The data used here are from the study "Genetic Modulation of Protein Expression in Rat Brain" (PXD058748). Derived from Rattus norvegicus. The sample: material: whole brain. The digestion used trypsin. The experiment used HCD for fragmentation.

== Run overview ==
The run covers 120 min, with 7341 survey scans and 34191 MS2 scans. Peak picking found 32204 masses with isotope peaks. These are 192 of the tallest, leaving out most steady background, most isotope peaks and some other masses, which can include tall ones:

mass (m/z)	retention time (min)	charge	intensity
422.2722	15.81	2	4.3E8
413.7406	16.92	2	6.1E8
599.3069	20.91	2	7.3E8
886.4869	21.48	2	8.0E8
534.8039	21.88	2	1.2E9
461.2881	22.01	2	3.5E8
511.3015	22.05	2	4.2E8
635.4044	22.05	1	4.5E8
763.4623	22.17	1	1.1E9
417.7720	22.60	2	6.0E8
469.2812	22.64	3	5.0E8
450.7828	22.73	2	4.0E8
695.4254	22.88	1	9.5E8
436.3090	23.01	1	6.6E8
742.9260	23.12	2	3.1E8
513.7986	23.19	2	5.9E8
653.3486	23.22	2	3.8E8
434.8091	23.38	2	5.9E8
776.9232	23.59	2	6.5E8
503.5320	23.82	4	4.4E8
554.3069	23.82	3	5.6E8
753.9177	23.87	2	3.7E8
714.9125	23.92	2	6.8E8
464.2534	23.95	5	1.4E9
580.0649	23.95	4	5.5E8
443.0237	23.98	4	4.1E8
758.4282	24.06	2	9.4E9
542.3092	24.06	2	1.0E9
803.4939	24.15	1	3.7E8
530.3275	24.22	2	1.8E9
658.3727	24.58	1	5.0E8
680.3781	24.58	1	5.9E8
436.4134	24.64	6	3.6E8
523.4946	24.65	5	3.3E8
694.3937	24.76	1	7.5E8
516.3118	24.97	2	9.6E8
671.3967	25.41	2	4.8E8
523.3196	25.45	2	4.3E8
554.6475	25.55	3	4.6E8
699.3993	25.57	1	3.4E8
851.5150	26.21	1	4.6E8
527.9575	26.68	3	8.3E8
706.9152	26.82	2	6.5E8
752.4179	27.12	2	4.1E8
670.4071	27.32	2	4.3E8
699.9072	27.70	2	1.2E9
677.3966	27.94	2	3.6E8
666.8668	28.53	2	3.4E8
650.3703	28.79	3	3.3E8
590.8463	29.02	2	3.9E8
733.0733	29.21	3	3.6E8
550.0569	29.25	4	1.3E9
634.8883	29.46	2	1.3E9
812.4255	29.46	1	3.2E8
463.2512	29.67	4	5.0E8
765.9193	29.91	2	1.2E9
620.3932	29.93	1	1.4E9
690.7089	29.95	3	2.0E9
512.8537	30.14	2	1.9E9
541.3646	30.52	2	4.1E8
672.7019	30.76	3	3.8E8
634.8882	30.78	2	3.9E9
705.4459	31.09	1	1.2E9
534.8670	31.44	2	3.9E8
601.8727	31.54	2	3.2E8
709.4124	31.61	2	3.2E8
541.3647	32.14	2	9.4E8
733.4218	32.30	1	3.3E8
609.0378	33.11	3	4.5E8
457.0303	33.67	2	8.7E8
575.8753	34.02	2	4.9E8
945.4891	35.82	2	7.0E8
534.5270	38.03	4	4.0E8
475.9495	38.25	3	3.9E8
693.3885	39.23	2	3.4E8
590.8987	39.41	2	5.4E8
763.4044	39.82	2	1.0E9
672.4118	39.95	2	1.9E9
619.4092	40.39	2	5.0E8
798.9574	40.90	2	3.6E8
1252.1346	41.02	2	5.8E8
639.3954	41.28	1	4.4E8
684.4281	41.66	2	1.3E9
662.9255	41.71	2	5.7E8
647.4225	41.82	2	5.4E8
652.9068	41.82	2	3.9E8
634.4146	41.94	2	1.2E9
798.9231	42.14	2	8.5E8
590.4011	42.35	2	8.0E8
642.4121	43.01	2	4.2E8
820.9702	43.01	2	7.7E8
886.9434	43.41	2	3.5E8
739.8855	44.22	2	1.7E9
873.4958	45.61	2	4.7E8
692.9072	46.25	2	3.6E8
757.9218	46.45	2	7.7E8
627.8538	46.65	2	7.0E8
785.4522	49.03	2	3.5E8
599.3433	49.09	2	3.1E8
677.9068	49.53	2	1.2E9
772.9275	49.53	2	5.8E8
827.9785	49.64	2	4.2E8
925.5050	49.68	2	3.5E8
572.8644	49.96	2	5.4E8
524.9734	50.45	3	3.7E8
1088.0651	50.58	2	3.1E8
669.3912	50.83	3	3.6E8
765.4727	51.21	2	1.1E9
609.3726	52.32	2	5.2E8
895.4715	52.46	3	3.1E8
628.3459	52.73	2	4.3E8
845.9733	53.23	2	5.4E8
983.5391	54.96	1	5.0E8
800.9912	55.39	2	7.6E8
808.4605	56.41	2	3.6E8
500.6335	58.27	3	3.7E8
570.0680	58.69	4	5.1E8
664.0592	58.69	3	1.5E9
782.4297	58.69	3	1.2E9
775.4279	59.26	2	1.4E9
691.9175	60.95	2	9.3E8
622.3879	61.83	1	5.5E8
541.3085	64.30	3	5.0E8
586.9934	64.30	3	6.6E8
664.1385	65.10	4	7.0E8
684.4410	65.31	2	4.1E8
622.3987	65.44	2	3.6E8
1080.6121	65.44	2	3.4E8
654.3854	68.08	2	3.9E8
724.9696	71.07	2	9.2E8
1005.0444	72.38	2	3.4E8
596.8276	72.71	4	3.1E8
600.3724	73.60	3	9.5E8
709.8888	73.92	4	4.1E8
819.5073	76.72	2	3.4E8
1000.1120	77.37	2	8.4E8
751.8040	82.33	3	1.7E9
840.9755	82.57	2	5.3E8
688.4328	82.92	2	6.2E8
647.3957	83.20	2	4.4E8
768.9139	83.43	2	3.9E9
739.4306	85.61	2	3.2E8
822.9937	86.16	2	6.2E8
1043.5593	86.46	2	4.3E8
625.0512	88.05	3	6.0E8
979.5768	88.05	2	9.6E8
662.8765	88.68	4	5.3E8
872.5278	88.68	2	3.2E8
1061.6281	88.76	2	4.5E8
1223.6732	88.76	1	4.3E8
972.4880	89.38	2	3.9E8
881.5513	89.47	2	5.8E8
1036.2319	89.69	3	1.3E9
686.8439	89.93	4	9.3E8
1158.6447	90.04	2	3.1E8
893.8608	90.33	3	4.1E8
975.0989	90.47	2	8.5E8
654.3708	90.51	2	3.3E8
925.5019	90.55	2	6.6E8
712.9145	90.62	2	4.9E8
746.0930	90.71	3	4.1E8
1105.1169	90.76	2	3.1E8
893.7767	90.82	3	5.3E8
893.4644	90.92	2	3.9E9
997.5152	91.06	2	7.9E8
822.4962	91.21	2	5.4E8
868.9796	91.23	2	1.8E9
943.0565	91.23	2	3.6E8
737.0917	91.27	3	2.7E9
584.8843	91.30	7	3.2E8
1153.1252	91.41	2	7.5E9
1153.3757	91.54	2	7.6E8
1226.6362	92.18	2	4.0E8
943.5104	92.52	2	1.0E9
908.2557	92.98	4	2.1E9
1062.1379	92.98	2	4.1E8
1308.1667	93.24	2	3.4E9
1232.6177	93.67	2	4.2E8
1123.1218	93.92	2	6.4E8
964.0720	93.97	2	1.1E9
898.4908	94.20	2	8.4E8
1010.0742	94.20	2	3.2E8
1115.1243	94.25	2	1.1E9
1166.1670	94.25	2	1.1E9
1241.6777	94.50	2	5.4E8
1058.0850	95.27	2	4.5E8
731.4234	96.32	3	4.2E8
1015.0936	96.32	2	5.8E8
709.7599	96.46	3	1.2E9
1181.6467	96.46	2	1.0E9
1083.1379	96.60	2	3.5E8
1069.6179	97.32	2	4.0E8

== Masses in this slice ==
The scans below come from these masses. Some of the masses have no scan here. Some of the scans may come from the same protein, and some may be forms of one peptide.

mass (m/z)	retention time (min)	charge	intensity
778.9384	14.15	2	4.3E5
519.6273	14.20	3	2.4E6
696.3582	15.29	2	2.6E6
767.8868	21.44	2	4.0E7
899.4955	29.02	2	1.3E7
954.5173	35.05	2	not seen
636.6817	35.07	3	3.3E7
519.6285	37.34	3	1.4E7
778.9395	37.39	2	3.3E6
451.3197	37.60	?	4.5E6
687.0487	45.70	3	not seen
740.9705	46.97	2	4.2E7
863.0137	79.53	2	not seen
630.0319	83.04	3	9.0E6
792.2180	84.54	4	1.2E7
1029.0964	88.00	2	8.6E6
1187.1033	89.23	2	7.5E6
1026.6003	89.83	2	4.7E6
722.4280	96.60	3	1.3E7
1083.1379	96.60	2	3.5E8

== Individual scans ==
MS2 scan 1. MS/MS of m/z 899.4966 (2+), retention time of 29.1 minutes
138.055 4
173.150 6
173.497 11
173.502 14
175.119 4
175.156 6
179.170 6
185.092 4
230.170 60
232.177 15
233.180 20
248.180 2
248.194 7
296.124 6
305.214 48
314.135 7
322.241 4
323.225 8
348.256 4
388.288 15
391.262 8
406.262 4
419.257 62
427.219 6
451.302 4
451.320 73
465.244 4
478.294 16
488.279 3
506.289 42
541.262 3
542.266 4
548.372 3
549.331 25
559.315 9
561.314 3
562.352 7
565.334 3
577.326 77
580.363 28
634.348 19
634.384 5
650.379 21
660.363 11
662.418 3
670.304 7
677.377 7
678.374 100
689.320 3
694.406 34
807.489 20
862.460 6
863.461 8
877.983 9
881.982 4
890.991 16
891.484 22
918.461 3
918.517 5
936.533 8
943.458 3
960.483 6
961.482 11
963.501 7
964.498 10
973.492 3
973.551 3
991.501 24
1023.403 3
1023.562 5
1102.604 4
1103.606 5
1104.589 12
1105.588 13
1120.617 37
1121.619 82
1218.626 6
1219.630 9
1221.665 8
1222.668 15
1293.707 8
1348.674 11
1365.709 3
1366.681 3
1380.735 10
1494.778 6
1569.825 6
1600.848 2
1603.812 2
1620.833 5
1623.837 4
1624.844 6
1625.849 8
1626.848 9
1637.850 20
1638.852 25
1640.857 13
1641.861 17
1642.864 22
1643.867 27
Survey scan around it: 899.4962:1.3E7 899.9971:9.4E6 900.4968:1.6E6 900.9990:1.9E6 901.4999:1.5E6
Matches:
#1 [+304.2071]-NSATPSELNEK[+304.2071], probability 99%
From: Optineurin (Optn, Q8R5M4)
Ion assignments: {"y1": 451.320, "y2": 580.363, "y3": 694.406, "y4": 807.489, "y5": 936.533, "y6": 1023.562, "y7": 1120.617, "y8": 1221.665, "b1": 419.257, "b2": 506.289, "b3": 577.326, "b4": 678.374, "b6": 862.460, "b7": 991.501, "b8": 1104.589, "b9": 1218.626, "y2-H2O": 562.352, "y3-NH3": 677.377, "y5-H2O": 918.517, "y7-H2O": 1102.604, "b2-H2O": 488.279, "b3-H2O": 559.315, "b4-H2O": 660.363, "b7-H2O": 973.492, "a1": 391.262, "a2": 478.294, "a3": 549.331, "a4": 650.379, "a7": 963.501, "int. PS": 185.092, "int. PSE-H2O": 296.124, "int. PSE": 314.135, "int. PSEL": 427.219, "int. PSELN": 541.262, "int. PSELNE": 670.304, "cleaved tag": 305.214, "b8 iso1": 1105.588}

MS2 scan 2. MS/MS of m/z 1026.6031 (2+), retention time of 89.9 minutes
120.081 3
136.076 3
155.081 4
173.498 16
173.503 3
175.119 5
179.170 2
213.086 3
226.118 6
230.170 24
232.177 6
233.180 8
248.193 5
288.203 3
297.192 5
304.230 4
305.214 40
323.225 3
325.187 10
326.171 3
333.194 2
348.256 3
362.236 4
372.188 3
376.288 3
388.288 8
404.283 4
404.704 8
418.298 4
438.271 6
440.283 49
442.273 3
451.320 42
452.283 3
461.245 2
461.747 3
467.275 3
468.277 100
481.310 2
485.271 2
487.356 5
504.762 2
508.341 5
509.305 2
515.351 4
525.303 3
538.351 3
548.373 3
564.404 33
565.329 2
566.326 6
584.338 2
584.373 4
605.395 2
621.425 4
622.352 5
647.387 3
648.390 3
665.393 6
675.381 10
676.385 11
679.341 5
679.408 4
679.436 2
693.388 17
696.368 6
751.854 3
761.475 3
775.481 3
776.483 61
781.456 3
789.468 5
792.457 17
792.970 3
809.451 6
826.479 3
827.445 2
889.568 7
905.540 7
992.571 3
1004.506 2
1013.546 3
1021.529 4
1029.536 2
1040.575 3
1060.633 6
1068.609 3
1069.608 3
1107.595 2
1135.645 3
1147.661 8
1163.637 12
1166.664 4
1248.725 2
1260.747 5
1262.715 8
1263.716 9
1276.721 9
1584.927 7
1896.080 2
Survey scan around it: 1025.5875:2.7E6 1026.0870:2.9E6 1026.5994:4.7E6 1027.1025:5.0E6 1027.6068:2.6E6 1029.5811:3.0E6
Matches:
#1 [+304.2071]-YPGAVLSGNLPDLK[+304.2071], probability 99%
From: Vacuolar protein sorting 13 homolog D (Vps13d, A0A8I6GHP9)
Ion assignments: {"y1": 451.320, "y2": 564.404, "y3": 679.436, "y4": 776.483, "y5": 889.568, "y7": 1060.633, "y8": 1147.661, "y9": 1260.747, "y13": 1584.927, "y13++": 792.970, "b1": 468.277, "b2": 565.329, "b3": 622.352, "b4": 693.388, "b5": 792.457, "b6": 905.540, "b7": 992.571, "b9": 1163.637, "b10": 1276.721, "b4-H2O": 675.381, "a1": 440.283, "a4": 665.393, "a9": 1135.645, "a10": 1248.725, "int. PG": 155.081, "int. PD": 213.086, "int. PGA": 226.118, "int. NLP": 325.187, "int. LPD": 326.171, "int. LSGN": 372.188, "int. PGAVL": 438.271, "int. PGAVLS": 525.303, "imm. Y": 136.076, "cleaved tag": 305.214}

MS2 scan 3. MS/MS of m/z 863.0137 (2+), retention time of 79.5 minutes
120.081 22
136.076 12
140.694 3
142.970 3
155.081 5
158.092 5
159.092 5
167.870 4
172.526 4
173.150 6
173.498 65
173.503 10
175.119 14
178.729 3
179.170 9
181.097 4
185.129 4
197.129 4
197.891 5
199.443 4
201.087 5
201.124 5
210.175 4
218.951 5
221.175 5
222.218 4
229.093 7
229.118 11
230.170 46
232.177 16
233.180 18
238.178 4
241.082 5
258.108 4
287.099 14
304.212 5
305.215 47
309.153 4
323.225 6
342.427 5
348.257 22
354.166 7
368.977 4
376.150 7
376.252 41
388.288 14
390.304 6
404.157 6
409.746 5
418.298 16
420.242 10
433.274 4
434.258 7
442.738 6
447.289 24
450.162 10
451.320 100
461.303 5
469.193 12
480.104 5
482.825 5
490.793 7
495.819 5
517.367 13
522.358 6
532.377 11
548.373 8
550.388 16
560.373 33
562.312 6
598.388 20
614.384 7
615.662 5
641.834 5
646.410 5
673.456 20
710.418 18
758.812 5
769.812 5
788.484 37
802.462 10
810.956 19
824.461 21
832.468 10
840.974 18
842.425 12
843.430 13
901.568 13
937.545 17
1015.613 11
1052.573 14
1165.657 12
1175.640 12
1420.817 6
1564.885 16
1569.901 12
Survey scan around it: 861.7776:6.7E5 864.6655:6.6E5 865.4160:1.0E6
Matches:
#1 [+304.2071]-AALLDINC[+57.0215]VK[+304.2071], probability 99%
From: Long-chain-fatty-acid--CoA ligase 4 (Acsl4, O35547)
Ion assignments: {"y1": 451.320, "y2": 550.388, "y3": 710.418, "y4": 824.461, "y5": 937.545, "y6": 1052.573, "y7": 1165.657, "b1": 376.252, "b2": 447.289, "b3": 560.373, "b4": 673.456, "b5": 788.484, "b6": 901.568, "b7": 1015.613, "b8": 1175.640, "a1": 348.257, "a3": 532.377, "cleaved tag": 305.215}

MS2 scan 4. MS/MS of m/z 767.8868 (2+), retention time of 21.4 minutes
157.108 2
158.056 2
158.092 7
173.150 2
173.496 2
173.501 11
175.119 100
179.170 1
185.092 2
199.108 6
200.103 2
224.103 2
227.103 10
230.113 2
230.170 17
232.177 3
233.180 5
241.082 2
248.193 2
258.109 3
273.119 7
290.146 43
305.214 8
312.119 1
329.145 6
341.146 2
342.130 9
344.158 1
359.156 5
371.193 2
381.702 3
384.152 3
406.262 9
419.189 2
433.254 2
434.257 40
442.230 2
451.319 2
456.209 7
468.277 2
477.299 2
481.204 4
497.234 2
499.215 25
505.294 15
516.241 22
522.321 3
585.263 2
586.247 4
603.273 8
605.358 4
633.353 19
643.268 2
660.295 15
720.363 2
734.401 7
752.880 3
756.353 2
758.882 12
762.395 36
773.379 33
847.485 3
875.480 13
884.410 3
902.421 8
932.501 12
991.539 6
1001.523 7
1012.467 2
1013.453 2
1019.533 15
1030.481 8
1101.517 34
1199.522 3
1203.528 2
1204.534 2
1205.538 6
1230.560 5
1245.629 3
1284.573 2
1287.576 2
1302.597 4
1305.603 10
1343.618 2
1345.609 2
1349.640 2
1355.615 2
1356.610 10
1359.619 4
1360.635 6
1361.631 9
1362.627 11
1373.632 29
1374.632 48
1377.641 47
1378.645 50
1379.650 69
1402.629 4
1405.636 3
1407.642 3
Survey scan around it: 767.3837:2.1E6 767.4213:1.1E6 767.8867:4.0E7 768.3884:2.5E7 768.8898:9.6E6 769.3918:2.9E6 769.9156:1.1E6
Matches:
#1 [+304.2071]-EAQELGSPEDR, probability 99%
From: Rho guanine nucleotide exchange factor 2 (Arhgef2, Q5FVC2)
Ion assignments: {"y1": 175.119, "y2": 290.146, "y3": 419.189, "y4": 516.241, "y5": 603.273, "y6": 660.295, "y7": 773.379, "y8": 902.421, "y9": 1030.481, "y10": 1101.517, "b1": 434.257, "b2": 505.294, "b3": 633.353, "b4": 762.395, "b5": 875.480, "b6": 932.501, "b7": 1019.533, "b9": 1245.629, "y1-H2O": 157.108, "y1-NH3": 158.092, "y2-NH3": 273.119, "y4-NH3": 499.215, "y5-H2O": 585.263, "y5-NH3": 586.247, "y6-NH3": 643.268, "y7-NH3": 756.353, "y8-H2O": 884.410, "y9-H2O": 1012.467, "y9-NH3": 1013.453, "b7-H2O": 1001.523, "b10-NH3": 1343.618, "a1": 406.262, "a2": 477.299, "a3": 605.358, "a4": 734.401, "a5": 847.485, "a7": 991.539, "precursor-H2O++": 758.882, "int. SP": 185.092, "int. PE-CO": 199.108, "int. AQ": 200.103, "int. PE": 227.103, "int. QE-CO": 230.113, "int. QE": 258.109, "int. AQE": 329.145, "int. PED": 342.130, "int. QEL": 371.193, "int. AQEL": 442.230, "cleaved tag": 305.214}

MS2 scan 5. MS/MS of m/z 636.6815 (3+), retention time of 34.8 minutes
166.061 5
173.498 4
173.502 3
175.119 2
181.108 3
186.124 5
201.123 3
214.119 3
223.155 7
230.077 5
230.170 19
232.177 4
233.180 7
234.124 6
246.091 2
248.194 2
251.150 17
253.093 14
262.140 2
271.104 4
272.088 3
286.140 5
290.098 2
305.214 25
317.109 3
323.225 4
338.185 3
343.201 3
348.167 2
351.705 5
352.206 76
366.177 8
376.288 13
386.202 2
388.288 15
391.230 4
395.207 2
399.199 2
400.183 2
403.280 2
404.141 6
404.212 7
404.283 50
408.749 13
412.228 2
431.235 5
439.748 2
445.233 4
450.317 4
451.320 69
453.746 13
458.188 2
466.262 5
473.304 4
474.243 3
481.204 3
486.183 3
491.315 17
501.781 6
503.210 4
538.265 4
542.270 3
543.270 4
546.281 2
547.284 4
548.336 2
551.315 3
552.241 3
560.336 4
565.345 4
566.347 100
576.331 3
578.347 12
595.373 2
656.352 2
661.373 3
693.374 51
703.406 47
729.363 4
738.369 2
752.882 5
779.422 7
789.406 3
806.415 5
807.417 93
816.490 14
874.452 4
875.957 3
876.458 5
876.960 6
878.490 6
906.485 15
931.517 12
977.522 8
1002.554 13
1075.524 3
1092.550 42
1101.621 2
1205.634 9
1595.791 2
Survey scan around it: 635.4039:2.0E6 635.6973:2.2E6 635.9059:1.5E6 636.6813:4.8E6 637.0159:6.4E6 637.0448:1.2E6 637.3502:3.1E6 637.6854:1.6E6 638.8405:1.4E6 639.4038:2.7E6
Matches:
#1 [+304.2071]-VSSDNVADLHDK[+304.2071], probability 99%
From: Proteasome subunit beta type-5 (Psmb5, P28075)
Ion assignments: {"y1": 451.320, "y2": 566.347, "y3": 703.406, "y3++": 352.206, "y4": 816.490, "y4++": 408.749, "y5": 931.517, "y5++": 466.262, "y6": 1002.554, "y6++": 501.781, "y7": 1101.621, "y7++": 551.315, "y11++": 752.882, "b1": 404.283, "b2": 491.315, "b3": 578.347, "b4": 693.374, "b5": 807.417, "b6": 906.485, "b7": 977.522, "b8": 1092.550, "b9": 1205.634, "b11++": 729.363, "y2-H2O": 548.336, "y3-H2O++": 343.201, "b2-H2O": 473.304, "b3-H2O": 560.336, "b5-H2O": 789.406, "b8-NH3": 1075.524, "a1": 376.288, "a5": 779.422, "a6": 878.490, "int. NV-CO": 186.124, "int. NV": 214.119, "int. LH-CO": 223.155, "int. DN": 230.077, "int. LH": 251.150, "int. HD": 253.093, "int. SSD-H2O": 272.088, "int. VAD": 286.140, "int. SSD": 290.098, "int. SDN": 317.109, "int. DLH": 366.177, "int. DNVA": 400.183, "int. SSDN": 404.141, "int. DLHD": 481.204, "cleaved tag": 305.214}

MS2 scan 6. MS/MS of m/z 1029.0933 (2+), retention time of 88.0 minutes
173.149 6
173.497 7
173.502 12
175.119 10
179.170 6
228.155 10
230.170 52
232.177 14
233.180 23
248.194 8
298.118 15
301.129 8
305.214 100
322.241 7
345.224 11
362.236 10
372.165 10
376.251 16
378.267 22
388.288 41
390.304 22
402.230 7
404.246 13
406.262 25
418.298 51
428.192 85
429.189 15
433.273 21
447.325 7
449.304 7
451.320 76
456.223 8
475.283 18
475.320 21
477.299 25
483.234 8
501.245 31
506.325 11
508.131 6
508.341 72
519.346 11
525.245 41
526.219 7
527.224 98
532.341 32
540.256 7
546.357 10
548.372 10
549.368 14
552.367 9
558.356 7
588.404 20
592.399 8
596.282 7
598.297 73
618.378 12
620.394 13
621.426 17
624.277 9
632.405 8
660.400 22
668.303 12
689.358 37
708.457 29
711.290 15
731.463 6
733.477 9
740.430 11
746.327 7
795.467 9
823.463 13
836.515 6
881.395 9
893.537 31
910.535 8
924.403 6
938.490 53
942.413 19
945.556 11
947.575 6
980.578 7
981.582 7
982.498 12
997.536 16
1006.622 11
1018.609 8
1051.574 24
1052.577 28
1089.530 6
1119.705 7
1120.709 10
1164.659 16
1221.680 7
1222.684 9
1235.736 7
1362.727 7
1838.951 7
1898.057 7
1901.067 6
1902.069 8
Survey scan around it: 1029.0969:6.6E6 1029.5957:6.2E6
Matches:
#1 [+304.2071]-LNQYDLLGQSIGK[+304.2071], probability 99%
From: Gamma-aminobutyric acid receptor subunit alpha-2 (Gabra2, P23576)
Ion assignments: {"y1": 451.320, "y2": 508.341, "y3": 621.426, "y4": 708.457, "y5": 836.515, "y6": 893.537, "y7": 1006.622, "y8": 1119.705, "b1": 418.298, "b2": 532.341, "b3": 660.400, "b4": 823.463, "b5": 938.490, "b6": 1051.574, "b7": 1164.659, "b8": 1221.680, "a1": 390.304, "a3": 632.405, "a4": 795.467, "cleaved tag": 305.214, "b6 iso1": 1052.577, "b8 iso1": 1222.684}

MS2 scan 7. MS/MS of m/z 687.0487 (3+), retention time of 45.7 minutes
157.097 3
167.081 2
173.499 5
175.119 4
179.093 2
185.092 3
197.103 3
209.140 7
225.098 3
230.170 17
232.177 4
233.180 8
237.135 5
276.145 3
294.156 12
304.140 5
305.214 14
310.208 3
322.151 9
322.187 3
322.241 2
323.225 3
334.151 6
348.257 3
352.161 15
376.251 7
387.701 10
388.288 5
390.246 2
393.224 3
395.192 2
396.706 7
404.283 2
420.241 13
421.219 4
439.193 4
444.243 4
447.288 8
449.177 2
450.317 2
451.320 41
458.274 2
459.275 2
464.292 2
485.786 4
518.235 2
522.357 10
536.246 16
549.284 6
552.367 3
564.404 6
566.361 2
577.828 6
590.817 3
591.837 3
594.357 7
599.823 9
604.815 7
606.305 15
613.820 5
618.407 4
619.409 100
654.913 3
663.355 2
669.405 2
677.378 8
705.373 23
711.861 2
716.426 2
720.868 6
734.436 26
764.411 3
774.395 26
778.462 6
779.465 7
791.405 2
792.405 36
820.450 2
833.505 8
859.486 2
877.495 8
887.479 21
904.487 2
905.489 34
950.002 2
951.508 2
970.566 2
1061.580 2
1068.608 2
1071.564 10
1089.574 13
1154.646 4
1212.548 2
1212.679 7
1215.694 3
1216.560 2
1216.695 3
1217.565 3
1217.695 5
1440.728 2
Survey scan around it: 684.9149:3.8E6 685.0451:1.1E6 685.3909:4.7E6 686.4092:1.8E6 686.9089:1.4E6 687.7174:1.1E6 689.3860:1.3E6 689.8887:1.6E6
Matches:
#1 [+304.2071]-DEGVSLPSHVDPAK[+304.2071], probability 99%
From: Tight junction protein ZO-1 (Tjp1, A0A0G2K2P5)
Ion assignments: {"y1": 451.320, "y2": 522.357, "y3": 619.409, "y3++": 310.208, "y4": 734.436, "y5": 833.505, "y6": 970.566, "y6++": 485.786, "y8": 1154.646, "y8++": 577.828, "y13++": 820.450, "b1": 420.241, "b2": 549.284, "b3": 606.305, "b4": 705.373, "b5": 792.405, "b6": 905.489, "b8": 1089.574, "b9++": 613.820, "b10++": 663.355, "b11": 1440.728, "b11++": 720.868, "y4-H2O": 716.426, "b5-H2O": 774.395, "b6-H2O": 887.479, "b8-H2O": 1071.564, "b9-H2O++": 604.815, "b11-H2O++": 711.861, "a4": 677.378, "a5": 764.411, "a6": 877.495, "a8": 1061.580, "int. GV": 157.097, "int. PS-H2O": 167.081, "int. PS": 185.092, "int. SH-CO": 197.103, "int. HV-CO": 209.140, "int. SH": 225.098, "int. HV": 237.135, "int. PSH-H2O": 304.140, "int. PSH": 322.151, "int. HVD": 352.161, "int. PSHV": 421.219, "int. SHVD": 439.193, "int. PSHVD": 536.246, "cleaved tag": 305.214}

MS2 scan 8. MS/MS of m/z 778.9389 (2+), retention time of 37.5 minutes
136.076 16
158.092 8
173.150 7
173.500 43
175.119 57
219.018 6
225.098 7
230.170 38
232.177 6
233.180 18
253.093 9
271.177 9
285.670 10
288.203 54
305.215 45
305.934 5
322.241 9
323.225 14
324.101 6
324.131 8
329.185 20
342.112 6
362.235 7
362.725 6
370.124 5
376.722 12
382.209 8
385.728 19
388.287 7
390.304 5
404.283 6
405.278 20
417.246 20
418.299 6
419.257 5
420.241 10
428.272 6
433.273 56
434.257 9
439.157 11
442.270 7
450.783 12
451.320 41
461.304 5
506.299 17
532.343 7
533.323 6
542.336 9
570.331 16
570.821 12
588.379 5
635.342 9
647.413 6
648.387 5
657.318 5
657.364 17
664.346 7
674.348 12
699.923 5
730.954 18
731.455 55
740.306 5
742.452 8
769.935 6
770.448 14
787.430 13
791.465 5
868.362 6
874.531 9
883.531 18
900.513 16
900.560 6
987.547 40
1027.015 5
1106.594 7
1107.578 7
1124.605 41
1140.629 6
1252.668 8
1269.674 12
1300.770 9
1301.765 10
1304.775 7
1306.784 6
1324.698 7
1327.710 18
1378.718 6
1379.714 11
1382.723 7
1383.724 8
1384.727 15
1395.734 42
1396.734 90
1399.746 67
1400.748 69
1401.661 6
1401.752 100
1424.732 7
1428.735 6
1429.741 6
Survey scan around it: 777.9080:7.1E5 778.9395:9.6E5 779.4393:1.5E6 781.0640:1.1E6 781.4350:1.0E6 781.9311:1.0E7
Matches:
#1 [+304.2071]-QHSLLQEELR, probability 99%
From: Rho guanine nucleotide exchange factor 2 (Arhgef2, Q5FVC2)
Ion assignments: {"y1": 175.119, "y2": 288.203, "y3": 417.246, "y5": 674.348, "y6": 787.430, "y7": 900.513, "y8": 987.547, "y9": 1124.605, "b1": 433.273, "b2": 570.331, "b3": 657.364, "b4": 770.448, "b5": 883.531, "b5++": 442.270, "b6++": 506.299, "b7": 1140.629, "b7++": 570.821, "b8": 1269.674, "b8++": 635.342, "y1-NH3": 158.092, "y2-NH3": 271.177, "y5-NH3": 657.318, "y9-H2O": 1106.594, "y9-NH3": 1107.578, "a1": 405.278, "a2": 542.336, "a4": 742.452, "precursor-H2O++": 769.935, "cleaved tag": 305.215}

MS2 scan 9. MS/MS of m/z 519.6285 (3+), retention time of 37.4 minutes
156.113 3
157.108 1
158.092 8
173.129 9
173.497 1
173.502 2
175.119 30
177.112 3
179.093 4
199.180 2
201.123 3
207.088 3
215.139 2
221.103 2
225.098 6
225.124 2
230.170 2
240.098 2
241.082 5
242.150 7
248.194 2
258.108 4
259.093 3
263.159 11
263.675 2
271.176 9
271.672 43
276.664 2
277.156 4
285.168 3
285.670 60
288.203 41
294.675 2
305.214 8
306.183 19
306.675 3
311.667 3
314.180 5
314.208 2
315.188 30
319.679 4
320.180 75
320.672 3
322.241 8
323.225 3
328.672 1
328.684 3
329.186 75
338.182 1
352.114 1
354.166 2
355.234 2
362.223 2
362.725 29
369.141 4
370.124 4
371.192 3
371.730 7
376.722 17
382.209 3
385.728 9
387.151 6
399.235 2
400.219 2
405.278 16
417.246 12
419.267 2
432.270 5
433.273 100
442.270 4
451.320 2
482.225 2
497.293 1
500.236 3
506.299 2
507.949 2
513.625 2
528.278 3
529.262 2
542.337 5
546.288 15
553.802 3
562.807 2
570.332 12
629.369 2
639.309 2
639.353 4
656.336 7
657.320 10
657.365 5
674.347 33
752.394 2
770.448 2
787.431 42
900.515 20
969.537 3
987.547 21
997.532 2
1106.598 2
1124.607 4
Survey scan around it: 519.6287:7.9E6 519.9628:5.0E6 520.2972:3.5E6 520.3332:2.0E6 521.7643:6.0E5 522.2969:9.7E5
The same neutral mass as scan 8, at another charge and at about the same time. Recurring here: scan 8's y1, y2, y3, y5, y6, y7, y8 and y9.
Matches:
#1 [+304.2071]-QHSLLQEELR, probability 99%
From: Rho guanine nucleotide exchange factor 2 (Arhgef2, Q5FVC2)
Ion assignments: {"y1": 175.119, "y2": 288.203, "y3": 417.246, "y4": 546.288, "y5": 674.347, "y6": 787.431, "y7": 900.515, "y8": 987.547, "y9": 1124.607, "y9++": 562.807, "b1": 433.273, "b2": 570.332, "b2++": 285.670, "b3": 657.365, "b3++": 329.186, "b4": 770.448, "b4++": 385.728, "b5++": 442.270, "b6++": 506.299, "y1-H2O": 157.108, "y1-NH3": 158.092, "y2-NH3": 271.176, "y3-H2O": 399.235, "y3-NH3": 400.219, "y4-H2O": 528.278, "y4-NH3": 529.262, "y5-H2O": 656.336, "y5-NH3": 657.320, "y5-H2O++": 328.672, "y8-H2O": 969.537, "y9-H2O": 1106.598, "y9-H2O++": 553.802, "b2-H2O++": 276.664, "b2-NH3++": 277.156, "b3-H2O": 639.353, "b3-H2O++": 320.180, "b3-NH3++": 320.672, "b4-H2O++": 376.722, "b6-H2O++": 497.293, "a1": 405.278, "a2": 542.337, "a3": 629.369, "precursor-H2O+++": 513.625, "int. SL-CO": 173.129, "int. SL": 201.123, "int. HS-H2O": 207.088, "int. HS": 225.098, "int. QE-H2O": 240.098, "int. EE-H2O": 241.082, "int. LQ": 242.150, "int. QE": 258.108, "int. EE": 259.093, "int. SLL": 314.208, "int. HSL": 338.182, "int. LLQ": 355.234, "int. QEE-H2O": 369.141, "int. LQE": 371.192, "int. QEE": 387.151, "int. LQEE": 500.236, "cleaved tag": 305.214}

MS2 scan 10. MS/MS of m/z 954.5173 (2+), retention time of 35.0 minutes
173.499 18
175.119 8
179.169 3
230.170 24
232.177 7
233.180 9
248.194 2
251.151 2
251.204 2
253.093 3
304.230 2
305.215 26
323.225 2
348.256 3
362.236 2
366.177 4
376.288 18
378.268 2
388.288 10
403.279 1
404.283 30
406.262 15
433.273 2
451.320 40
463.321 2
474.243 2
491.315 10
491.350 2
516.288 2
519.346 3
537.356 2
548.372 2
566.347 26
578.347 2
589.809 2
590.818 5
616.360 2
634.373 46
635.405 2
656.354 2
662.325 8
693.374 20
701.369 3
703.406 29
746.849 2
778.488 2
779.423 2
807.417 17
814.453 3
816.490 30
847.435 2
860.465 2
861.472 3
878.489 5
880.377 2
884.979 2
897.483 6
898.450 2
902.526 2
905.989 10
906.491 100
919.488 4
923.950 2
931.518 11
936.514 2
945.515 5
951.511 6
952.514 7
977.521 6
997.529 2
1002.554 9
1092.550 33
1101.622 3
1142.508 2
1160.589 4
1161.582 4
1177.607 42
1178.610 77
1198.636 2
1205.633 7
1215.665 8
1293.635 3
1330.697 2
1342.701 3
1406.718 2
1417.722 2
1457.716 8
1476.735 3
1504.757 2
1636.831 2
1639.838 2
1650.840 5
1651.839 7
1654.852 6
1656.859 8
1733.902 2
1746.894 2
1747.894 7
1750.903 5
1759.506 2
Same neutral mass as scan 5, at another charge and at about the same time. Recurring here: that scan's b9, y1, y2, y3, y4, y5, y6 and y7.
Matches:
#1 [+304.2071]-VSSDNVADLHDK[+304.2071], probability 99%
From: Proteasome subunit beta type-5 (Psmb5, P28075)
Ion assignments: {"y1": 451.320, "y2": 566.347, "y3": 703.406, "y4": 816.490, "y5": 931.518, "y6": 1002.554, "y7": 1101.622, "y8": 1215.665, "y9": 1330.697, "y10": 1417.722, "y11": 1504.757, "b1": 404.283, "b2": 491.315, "b3": 578.347, "b4": 693.374, "b5": 807.417, "b6": 906.491, "b7": 977.521, "b8": 1092.550, "b9": 1205.633, "b10": 1342.701, "b11": 1457.716, "y8-NH3": 1198.636, "a1": 376.288, "a2": 463.321, "a5": 779.423, "a6": 878.489, "precursor-H2O++": 945.515, "int. LH": 251.151, "int. HD": 253.093, "int. DLH": 366.177, "cleaved tag": 305.215}

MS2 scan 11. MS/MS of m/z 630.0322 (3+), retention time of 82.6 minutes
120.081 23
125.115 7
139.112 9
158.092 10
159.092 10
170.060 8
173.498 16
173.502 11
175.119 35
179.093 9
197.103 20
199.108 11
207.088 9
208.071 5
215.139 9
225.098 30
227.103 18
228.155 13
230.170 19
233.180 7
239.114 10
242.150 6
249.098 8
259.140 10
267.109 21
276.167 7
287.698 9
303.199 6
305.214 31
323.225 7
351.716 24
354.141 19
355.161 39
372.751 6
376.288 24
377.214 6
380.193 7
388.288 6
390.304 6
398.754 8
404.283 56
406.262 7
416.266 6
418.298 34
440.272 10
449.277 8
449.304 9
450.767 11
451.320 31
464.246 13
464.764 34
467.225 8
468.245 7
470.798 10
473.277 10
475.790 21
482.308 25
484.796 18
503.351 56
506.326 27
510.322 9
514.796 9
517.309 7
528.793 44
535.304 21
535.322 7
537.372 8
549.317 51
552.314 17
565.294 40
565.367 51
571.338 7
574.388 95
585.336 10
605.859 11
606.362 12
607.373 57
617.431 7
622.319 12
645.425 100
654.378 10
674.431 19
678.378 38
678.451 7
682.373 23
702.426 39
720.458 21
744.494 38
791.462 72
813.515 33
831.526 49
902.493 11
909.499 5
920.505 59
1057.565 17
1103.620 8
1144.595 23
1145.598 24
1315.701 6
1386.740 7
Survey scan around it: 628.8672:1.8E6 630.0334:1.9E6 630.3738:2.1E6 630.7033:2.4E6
Matches:
#1 [+304.2071]-VVAAVSHELITSTTR, probability 99%
From: Huntingtin (Htt, P51111)
Ion assignments: {"y1": 175.119, "y2": 276.167, "y3": 377.214, "y4": 464.246, "y5": 565.294, "y6": 678.378, "y7": 791.462, "y8": 920.505, "y9": 1057.565, "y10": 1144.595, "b1": 404.283, "b2": 503.351, "b3": 574.388, "b4": 645.425, "b5": 744.494, "b6": 831.526, "b7++": 484.796, "b8++": 549.317, "b9++": 605.859, "y1-NH3": 158.092, "y2-NH3": 259.140, "y8-H2O": 902.493, "b6-H2O": 813.515, "b7-H2O++": 475.790, "a1": 376.288, "a4": 617.431, "int. SH-CO": 197.103, "int. SH-H2O": 207.088, "int. IT": 215.139, "int. SH": 225.098, "int. HE-CO": 239.114, "int. VAA": 242.150, "int. HE-H2O": 249.098, "int. HE": 267.109, "int. SHE": 354.141, "int. HEL": 380.193, "int. SHEL": 467.225, "cleaved tag": 305.214, "b9++ iso1": 606.362, "y10 iso1": 1145.598}

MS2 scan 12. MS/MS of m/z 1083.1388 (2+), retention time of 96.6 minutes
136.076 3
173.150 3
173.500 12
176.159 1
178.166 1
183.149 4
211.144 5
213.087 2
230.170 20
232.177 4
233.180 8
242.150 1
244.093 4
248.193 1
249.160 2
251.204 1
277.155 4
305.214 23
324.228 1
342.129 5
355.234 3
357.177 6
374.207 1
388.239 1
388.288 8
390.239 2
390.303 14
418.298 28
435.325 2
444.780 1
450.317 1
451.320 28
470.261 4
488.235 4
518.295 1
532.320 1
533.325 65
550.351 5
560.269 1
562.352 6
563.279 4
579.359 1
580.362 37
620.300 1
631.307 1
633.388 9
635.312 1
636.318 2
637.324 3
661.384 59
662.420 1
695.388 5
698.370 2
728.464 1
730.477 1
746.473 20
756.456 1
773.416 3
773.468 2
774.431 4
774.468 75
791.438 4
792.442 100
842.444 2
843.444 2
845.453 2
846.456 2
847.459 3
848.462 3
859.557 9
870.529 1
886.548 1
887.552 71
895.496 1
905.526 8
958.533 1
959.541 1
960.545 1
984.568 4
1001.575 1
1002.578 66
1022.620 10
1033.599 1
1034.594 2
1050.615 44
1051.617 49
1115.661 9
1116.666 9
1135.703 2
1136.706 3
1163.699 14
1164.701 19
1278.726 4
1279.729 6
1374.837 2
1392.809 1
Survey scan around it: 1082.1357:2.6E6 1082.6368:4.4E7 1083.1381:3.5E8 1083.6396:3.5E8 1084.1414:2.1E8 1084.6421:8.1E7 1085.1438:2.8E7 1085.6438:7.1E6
Matches:
#1 [+304.2071]-LDQLIYIPLPDEK[+304.2071], probability 99%
From: Transitional endoplasmic reticulum ATPase (Vcp, P46462)
Ion assignments: {"y1": 451.320, "y2": 580.362, "y3": 695.388, "y4": 792.442, "y5": 905.526, "y6": 1002.578, "y7": 1115.661, "y8": 1278.726, "b1": 418.298, "b2": 533.325, "b3": 661.384, "b4": 774.468, "b5": 887.552, "b6": 1050.615, "b7": 1163.699, "y2-H2O": 562.352, "y4-H2O": 774.431, "y6-H2O": 984.568, "b4-H2O": 756.456, "b5-NH3": 870.529, "a1": 390.303, "a3": 633.388, "a4": 746.473, "a5": 859.557, "a6": 1022.620, "a7": 1135.703, "int. IP-CO": 183.149, "int. IP": 211.144, "int. PD": 213.087, "int. QL": 242.150, "int. DQ": 244.093, "int. IY-CO": 249.160, "int. IY": 277.155, "int. IPL": 324.228, "int. PDE": 342.129, "int. QLI": 355.234, "int. DQL": 357.177, "int. YIP": 374.207, "int. LIY": 390.239, "int. DQLI": 470.261, "int. QLIY": 518.295, "imm. Y": 136.076, "cleaved tag": 305.214, "b6 iso1": 1051.617, "y7 iso1": 1116.666, "b7 iso1": 1164.701, "y8 iso1": 1279.729}

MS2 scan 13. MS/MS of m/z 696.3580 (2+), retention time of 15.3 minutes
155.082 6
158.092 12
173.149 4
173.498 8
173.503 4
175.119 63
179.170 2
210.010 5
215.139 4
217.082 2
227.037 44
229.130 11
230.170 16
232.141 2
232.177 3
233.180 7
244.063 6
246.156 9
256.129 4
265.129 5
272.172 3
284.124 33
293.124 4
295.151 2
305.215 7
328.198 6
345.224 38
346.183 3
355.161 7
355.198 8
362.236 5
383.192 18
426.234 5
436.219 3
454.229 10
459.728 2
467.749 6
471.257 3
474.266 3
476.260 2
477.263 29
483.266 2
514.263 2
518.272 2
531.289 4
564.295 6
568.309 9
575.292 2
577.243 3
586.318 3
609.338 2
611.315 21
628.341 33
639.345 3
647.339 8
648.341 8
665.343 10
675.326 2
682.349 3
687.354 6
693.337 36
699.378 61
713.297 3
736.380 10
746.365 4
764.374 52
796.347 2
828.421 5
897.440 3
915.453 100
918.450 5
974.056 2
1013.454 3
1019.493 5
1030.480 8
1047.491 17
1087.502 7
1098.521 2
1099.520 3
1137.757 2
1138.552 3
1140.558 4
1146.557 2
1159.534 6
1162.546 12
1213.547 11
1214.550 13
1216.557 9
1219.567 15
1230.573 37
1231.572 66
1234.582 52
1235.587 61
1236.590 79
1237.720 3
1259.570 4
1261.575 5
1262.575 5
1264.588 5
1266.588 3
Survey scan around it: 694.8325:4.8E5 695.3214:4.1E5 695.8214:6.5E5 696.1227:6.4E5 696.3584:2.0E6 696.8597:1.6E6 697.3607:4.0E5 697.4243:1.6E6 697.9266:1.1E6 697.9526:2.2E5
Matches:
#1 [+304.2071]-GDSEAPGEVAR, probability 99%
From: E3 ubiquitin-protein ligase BRE1B (Rnf40, Q8CJB9)
Ion assignments: {"y1": 175.119, "y2": 246.156, "y3": 345.224, "y4": 474.266, "y5": 531.289, "y6": 628.341, "y7": 699.378, "y8": 828.421, "y9": 915.453, "y10": 1030.480, "b1": 362.236, "b2": 477.263, "b3": 564.295, "b4": 693.337, "b5": 764.374, "b7": 918.450, "b8": 1047.491, "b9": 1146.557, "y1-NH3": 158.092, "y2-NH3": 229.130, "y3-NH3": 328.198, "y5-NH3": 514.263, "y6-NH3": 611.315, "y7-NH3": 682.349, "y9-H2O": 897.440, "y10-NH3": 1013.454, "b4-H2O": 675.326, "b5-H2O": 746.365, "a4": 665.343, "a5": 736.380, "a8": 1019.493, "precursor-H2O++": 687.354, "int. PG": 155.082, "int. SE": 217.082, "int. PGE": 284.124, "int. EAPG": 355.161, "int. PGEV": 383.192, "int. PGEVA": 454.229, "cleaved tag": 305.215}

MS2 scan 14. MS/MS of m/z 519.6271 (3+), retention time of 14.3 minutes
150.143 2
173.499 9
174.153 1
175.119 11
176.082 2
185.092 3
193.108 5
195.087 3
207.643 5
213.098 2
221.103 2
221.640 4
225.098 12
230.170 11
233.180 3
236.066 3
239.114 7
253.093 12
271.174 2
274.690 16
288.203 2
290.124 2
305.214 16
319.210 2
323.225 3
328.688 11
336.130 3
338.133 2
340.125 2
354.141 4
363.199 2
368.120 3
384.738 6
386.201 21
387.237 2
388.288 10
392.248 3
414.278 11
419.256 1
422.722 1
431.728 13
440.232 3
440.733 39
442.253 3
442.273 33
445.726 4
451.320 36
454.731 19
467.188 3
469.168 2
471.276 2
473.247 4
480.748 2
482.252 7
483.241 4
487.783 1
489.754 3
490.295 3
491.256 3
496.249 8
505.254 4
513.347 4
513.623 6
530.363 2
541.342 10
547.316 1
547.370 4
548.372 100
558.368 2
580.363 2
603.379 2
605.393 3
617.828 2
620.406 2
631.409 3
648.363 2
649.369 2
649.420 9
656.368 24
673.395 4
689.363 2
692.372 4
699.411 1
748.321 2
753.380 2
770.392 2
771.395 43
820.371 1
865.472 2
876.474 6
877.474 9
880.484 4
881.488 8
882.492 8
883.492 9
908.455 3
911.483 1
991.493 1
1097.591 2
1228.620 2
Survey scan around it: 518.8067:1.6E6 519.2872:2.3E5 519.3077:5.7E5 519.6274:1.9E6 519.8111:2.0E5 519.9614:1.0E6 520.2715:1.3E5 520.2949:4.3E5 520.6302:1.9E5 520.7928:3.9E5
Matches:
#1 [+304.2071]-HVDDHTPK[+304.2071], probability 99%
From: Tight junction protein ZO-1 (Tjp1, A0A0G2K2P5)
Ion assignments: {"y1": 451.320, "y2": 548.372, "y2++": 274.690, "y3": 649.420, "b1": 442.273, "b1++": 221.640, "b2": 541.342, "b2++": 271.174, "b3": 656.368, "b3++": 328.688, "b4": 771.395, "b4++": 386.201, "b5": 908.455, "b5++": 454.731, "b6++": 505.254, "y2-H2O": 530.363, "y3-H2O": 631.409, "y4-H2O++": 384.738, "y5-H2O": 883.492, "y5-H2O++": 442.253, "y7-H2O": 1097.591, "b4-H2O": 753.380, "b5-H2O++": 445.726, "b6-H2O": 991.493, "b6-H2O++": 496.249, "a1": 414.278, "a2": 513.347, "precursor-H2O+++": 513.623, "int. HT-H2O": 221.103, "int. DH-CO": 225.098, "int. HT": 239.114, "int. DH": 253.093, "int. DHT-H2O": 336.130, "int. DHT": 354.141, "int. DDH": 368.120, "int. VDDH": 467.188, "int. DDHT": 469.168, "cleaved tag": 305.214}

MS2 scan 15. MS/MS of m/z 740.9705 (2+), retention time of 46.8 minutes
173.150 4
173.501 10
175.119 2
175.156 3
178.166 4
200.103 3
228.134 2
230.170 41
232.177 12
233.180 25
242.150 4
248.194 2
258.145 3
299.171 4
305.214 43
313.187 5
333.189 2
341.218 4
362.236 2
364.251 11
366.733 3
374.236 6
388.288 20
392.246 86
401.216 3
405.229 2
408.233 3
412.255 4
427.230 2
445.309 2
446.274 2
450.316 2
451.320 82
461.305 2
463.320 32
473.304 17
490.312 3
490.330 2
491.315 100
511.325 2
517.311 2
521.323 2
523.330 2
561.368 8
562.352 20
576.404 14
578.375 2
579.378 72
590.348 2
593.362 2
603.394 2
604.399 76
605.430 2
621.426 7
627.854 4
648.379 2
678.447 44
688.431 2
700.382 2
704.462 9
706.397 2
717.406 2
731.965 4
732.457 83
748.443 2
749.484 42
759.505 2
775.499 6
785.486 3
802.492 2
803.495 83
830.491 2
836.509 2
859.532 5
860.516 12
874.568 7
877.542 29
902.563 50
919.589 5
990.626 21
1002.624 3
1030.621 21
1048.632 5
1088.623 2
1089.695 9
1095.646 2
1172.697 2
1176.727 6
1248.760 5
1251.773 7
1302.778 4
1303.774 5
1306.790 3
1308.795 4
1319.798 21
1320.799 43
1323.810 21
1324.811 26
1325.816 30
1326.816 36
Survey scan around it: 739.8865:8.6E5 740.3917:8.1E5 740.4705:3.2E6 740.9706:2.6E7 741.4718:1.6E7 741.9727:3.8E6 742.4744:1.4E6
Matches:
#1 [+304.2071]-SVLQAVQK[+304.2071], probability 50%
#2 [+304.2071]-SVIQAVQK[+304.2071], probability 50%
From: Isoform RTN1-S of Reticulon-1 (Rtn1, Q64548-2) (or a close relative)
Ion assignments (first sequence): {"y1": 451.320, "y2": 579.378, "y3": 678.447, "y4": 749.484, "y5": 877.542, "y6": 990.626, "y7": 1089.695, "b1": 392.246, "b2": 491.315, "b3": 604.399, "b4": 732.457, "b5": 803.495, "b6": 902.563, "b7": 1030.621, "y2-H2O": 561.368, "y2-NH3": 562.352, "y4-NH3++": 366.733, "y5-NH3": 860.516, "b2-H2O": 473.304, "b5-H2O": 785.486, "a1": 364.251, "a2": 463.320, "a3": 576.404, "a4": 704.462, "a5": 775.499, "a6": 874.568, "a7": 1002.624, "precursor-H2O++": 731.965, "int. QA": 200.103, "int. VQ": 228.134, "int. LQ": 242.150, "int. QAV": 299.171, "int. LQA": 313.187, "int. VLQ": 341.218, "int. VLQA": 412.255, "int. QAVQ": 427.230, "cleaved tag": 305.214}

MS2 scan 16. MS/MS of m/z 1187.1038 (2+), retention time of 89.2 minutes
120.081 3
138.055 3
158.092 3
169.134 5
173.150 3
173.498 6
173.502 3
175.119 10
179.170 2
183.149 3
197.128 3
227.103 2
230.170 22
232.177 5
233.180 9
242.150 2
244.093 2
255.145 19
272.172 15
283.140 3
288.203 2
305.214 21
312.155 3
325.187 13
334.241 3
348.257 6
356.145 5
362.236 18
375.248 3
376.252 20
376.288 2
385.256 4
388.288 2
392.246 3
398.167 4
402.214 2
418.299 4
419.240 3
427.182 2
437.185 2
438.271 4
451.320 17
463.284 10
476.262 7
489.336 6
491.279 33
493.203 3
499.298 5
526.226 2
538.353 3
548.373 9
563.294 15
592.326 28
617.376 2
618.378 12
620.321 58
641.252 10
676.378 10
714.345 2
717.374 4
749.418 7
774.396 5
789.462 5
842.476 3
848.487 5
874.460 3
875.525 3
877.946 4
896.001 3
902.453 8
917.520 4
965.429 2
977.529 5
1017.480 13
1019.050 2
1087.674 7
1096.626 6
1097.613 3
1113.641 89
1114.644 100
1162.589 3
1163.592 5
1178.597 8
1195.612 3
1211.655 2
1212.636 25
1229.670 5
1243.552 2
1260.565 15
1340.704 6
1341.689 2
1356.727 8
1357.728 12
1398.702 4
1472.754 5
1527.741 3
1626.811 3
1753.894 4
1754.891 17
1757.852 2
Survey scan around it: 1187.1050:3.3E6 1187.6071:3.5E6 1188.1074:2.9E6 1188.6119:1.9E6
Matches:
#1 [+304.2071]-GEEPGQDQDPVQLLSGFPR, probability 99%
From: UBX domain-containing protein 1 (Ubxn1, Q499N6)
Ion assignments: {"y1": 175.119, "y2": 272.172, "y3": 419.240, "y4": 476.262, "y5": 563.294, "y6": 676.378, "y7": 789.462, "y8": 917.520, "y10": 1113.641, "y12": 1356.727, "y16": 1753.894, "b1": 362.236, "b2": 491.279, "b3": 620.321, "b4": 717.374, "b5": 774.396, "b6": 902.453, "b7": 1017.480, "b9": 1260.565, "y1-NH3": 158.092, "y2-NH3": 255.145, "y3-NH3": 402.214, "a1": 334.241, "a2": 463.284, "a3": 592.326, "a6": 874.460, "precursor-NH3++": 1178.597, "int. PV-CO": 169.134, "int. PV": 197.128, "int. EP": 227.103, "int. QL": 242.150, "int. QD": 244.093, "int. PGQ": 283.140, "int. DPV": 312.155, "int. PVQ": 325.187, "int. EEP": 356.145, "int. PGQD": 398.167, "int. PVQL": 438.271, "int. PGQDQ": 526.226, "int. PGQDQD": 641.252, "imm. F": 120.081, "cleaved tag": 305.214, "y10 iso1": 1114.644, "y12 iso1": 1357.728}

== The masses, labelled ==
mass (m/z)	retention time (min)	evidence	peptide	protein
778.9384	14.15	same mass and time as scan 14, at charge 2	[+304.2071]-HVDDHTPK[+304.2071]	Tjp1
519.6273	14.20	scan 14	[+304.2071]-HVDDHTPK[+304.2071]	Tjp1
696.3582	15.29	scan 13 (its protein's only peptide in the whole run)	[+304.2071]-GDSEAPGEVAR	Rnf40 (rests on one peptide)
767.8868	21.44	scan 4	[+304.2071]-EAQELGSPEDR	Arhgef2
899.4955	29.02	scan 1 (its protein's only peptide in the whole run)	[+304.2071]-NSATPSELNEK[+304.2071]	Optn (rests on one peptide)
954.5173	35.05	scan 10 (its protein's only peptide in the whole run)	[+304.2071]-VSSDNVADLHDK[+304.2071]	Psmb5 (rests on one peptide)
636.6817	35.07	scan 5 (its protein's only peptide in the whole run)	[+304.2071]-VSSDNVADLHDK[+304.2071]	Psmb5 (rests on one peptide)
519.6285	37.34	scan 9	[+304.2071]-QHSLLQEELR	Arhgef2
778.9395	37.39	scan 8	[+304.2071]-QHSLLQEELR	Arhgef2
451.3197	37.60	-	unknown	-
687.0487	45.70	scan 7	[+304.2071]-DEGVSLPSHVDPAK[+304.2071]	Tjp1
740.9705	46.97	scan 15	[+304.2071]-SVLQAVQK[+304.2071] (I or L uncertain)	Rtn1 (or a close relative)
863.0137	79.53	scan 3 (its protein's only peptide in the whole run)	[+304.2071]-AALLDINC[+57.0215]VK[+304.2071]	Acsl4 (rests on one peptide)
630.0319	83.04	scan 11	[+304.2071]-VVAAVSHELITSTTR	Htt
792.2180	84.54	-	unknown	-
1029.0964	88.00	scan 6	[+304.2071]-LNQYDLLGQSIGK[+304.2071]	Gabra2
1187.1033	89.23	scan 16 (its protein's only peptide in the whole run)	[+304.2071]-GEEPGQDQDPVQLLSGFPR	Ubxn1 (rests on one peptide)
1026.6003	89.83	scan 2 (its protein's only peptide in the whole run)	[+304.2071]-YPGAVLSGNLPDLK[+304.2071]	Vps13d (rests on one peptide)
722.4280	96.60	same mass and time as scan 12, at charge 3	[+304.2071]-LDQLIYIPLPDEK[+304.2071]	Vcp
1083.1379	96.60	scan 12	[+304.2071]-LDQLIYIPLPDEK[+304.2071]	Vcp

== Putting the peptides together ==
- Scans 4, 8 and 9: 2 peptides of Rho guanine nucleotide exchange factor 2 (Arhgef2, Q5FVC2). These scans cover residues 809-818 and 925-935 of its 985 residues.
- Scans 7 and 14: 2 peptides of Tight junction protein ZO-1 (Tjp1, A0A0G2K2P5). These scans cover residues 358-365 and 988-1001 of its 1765 residues.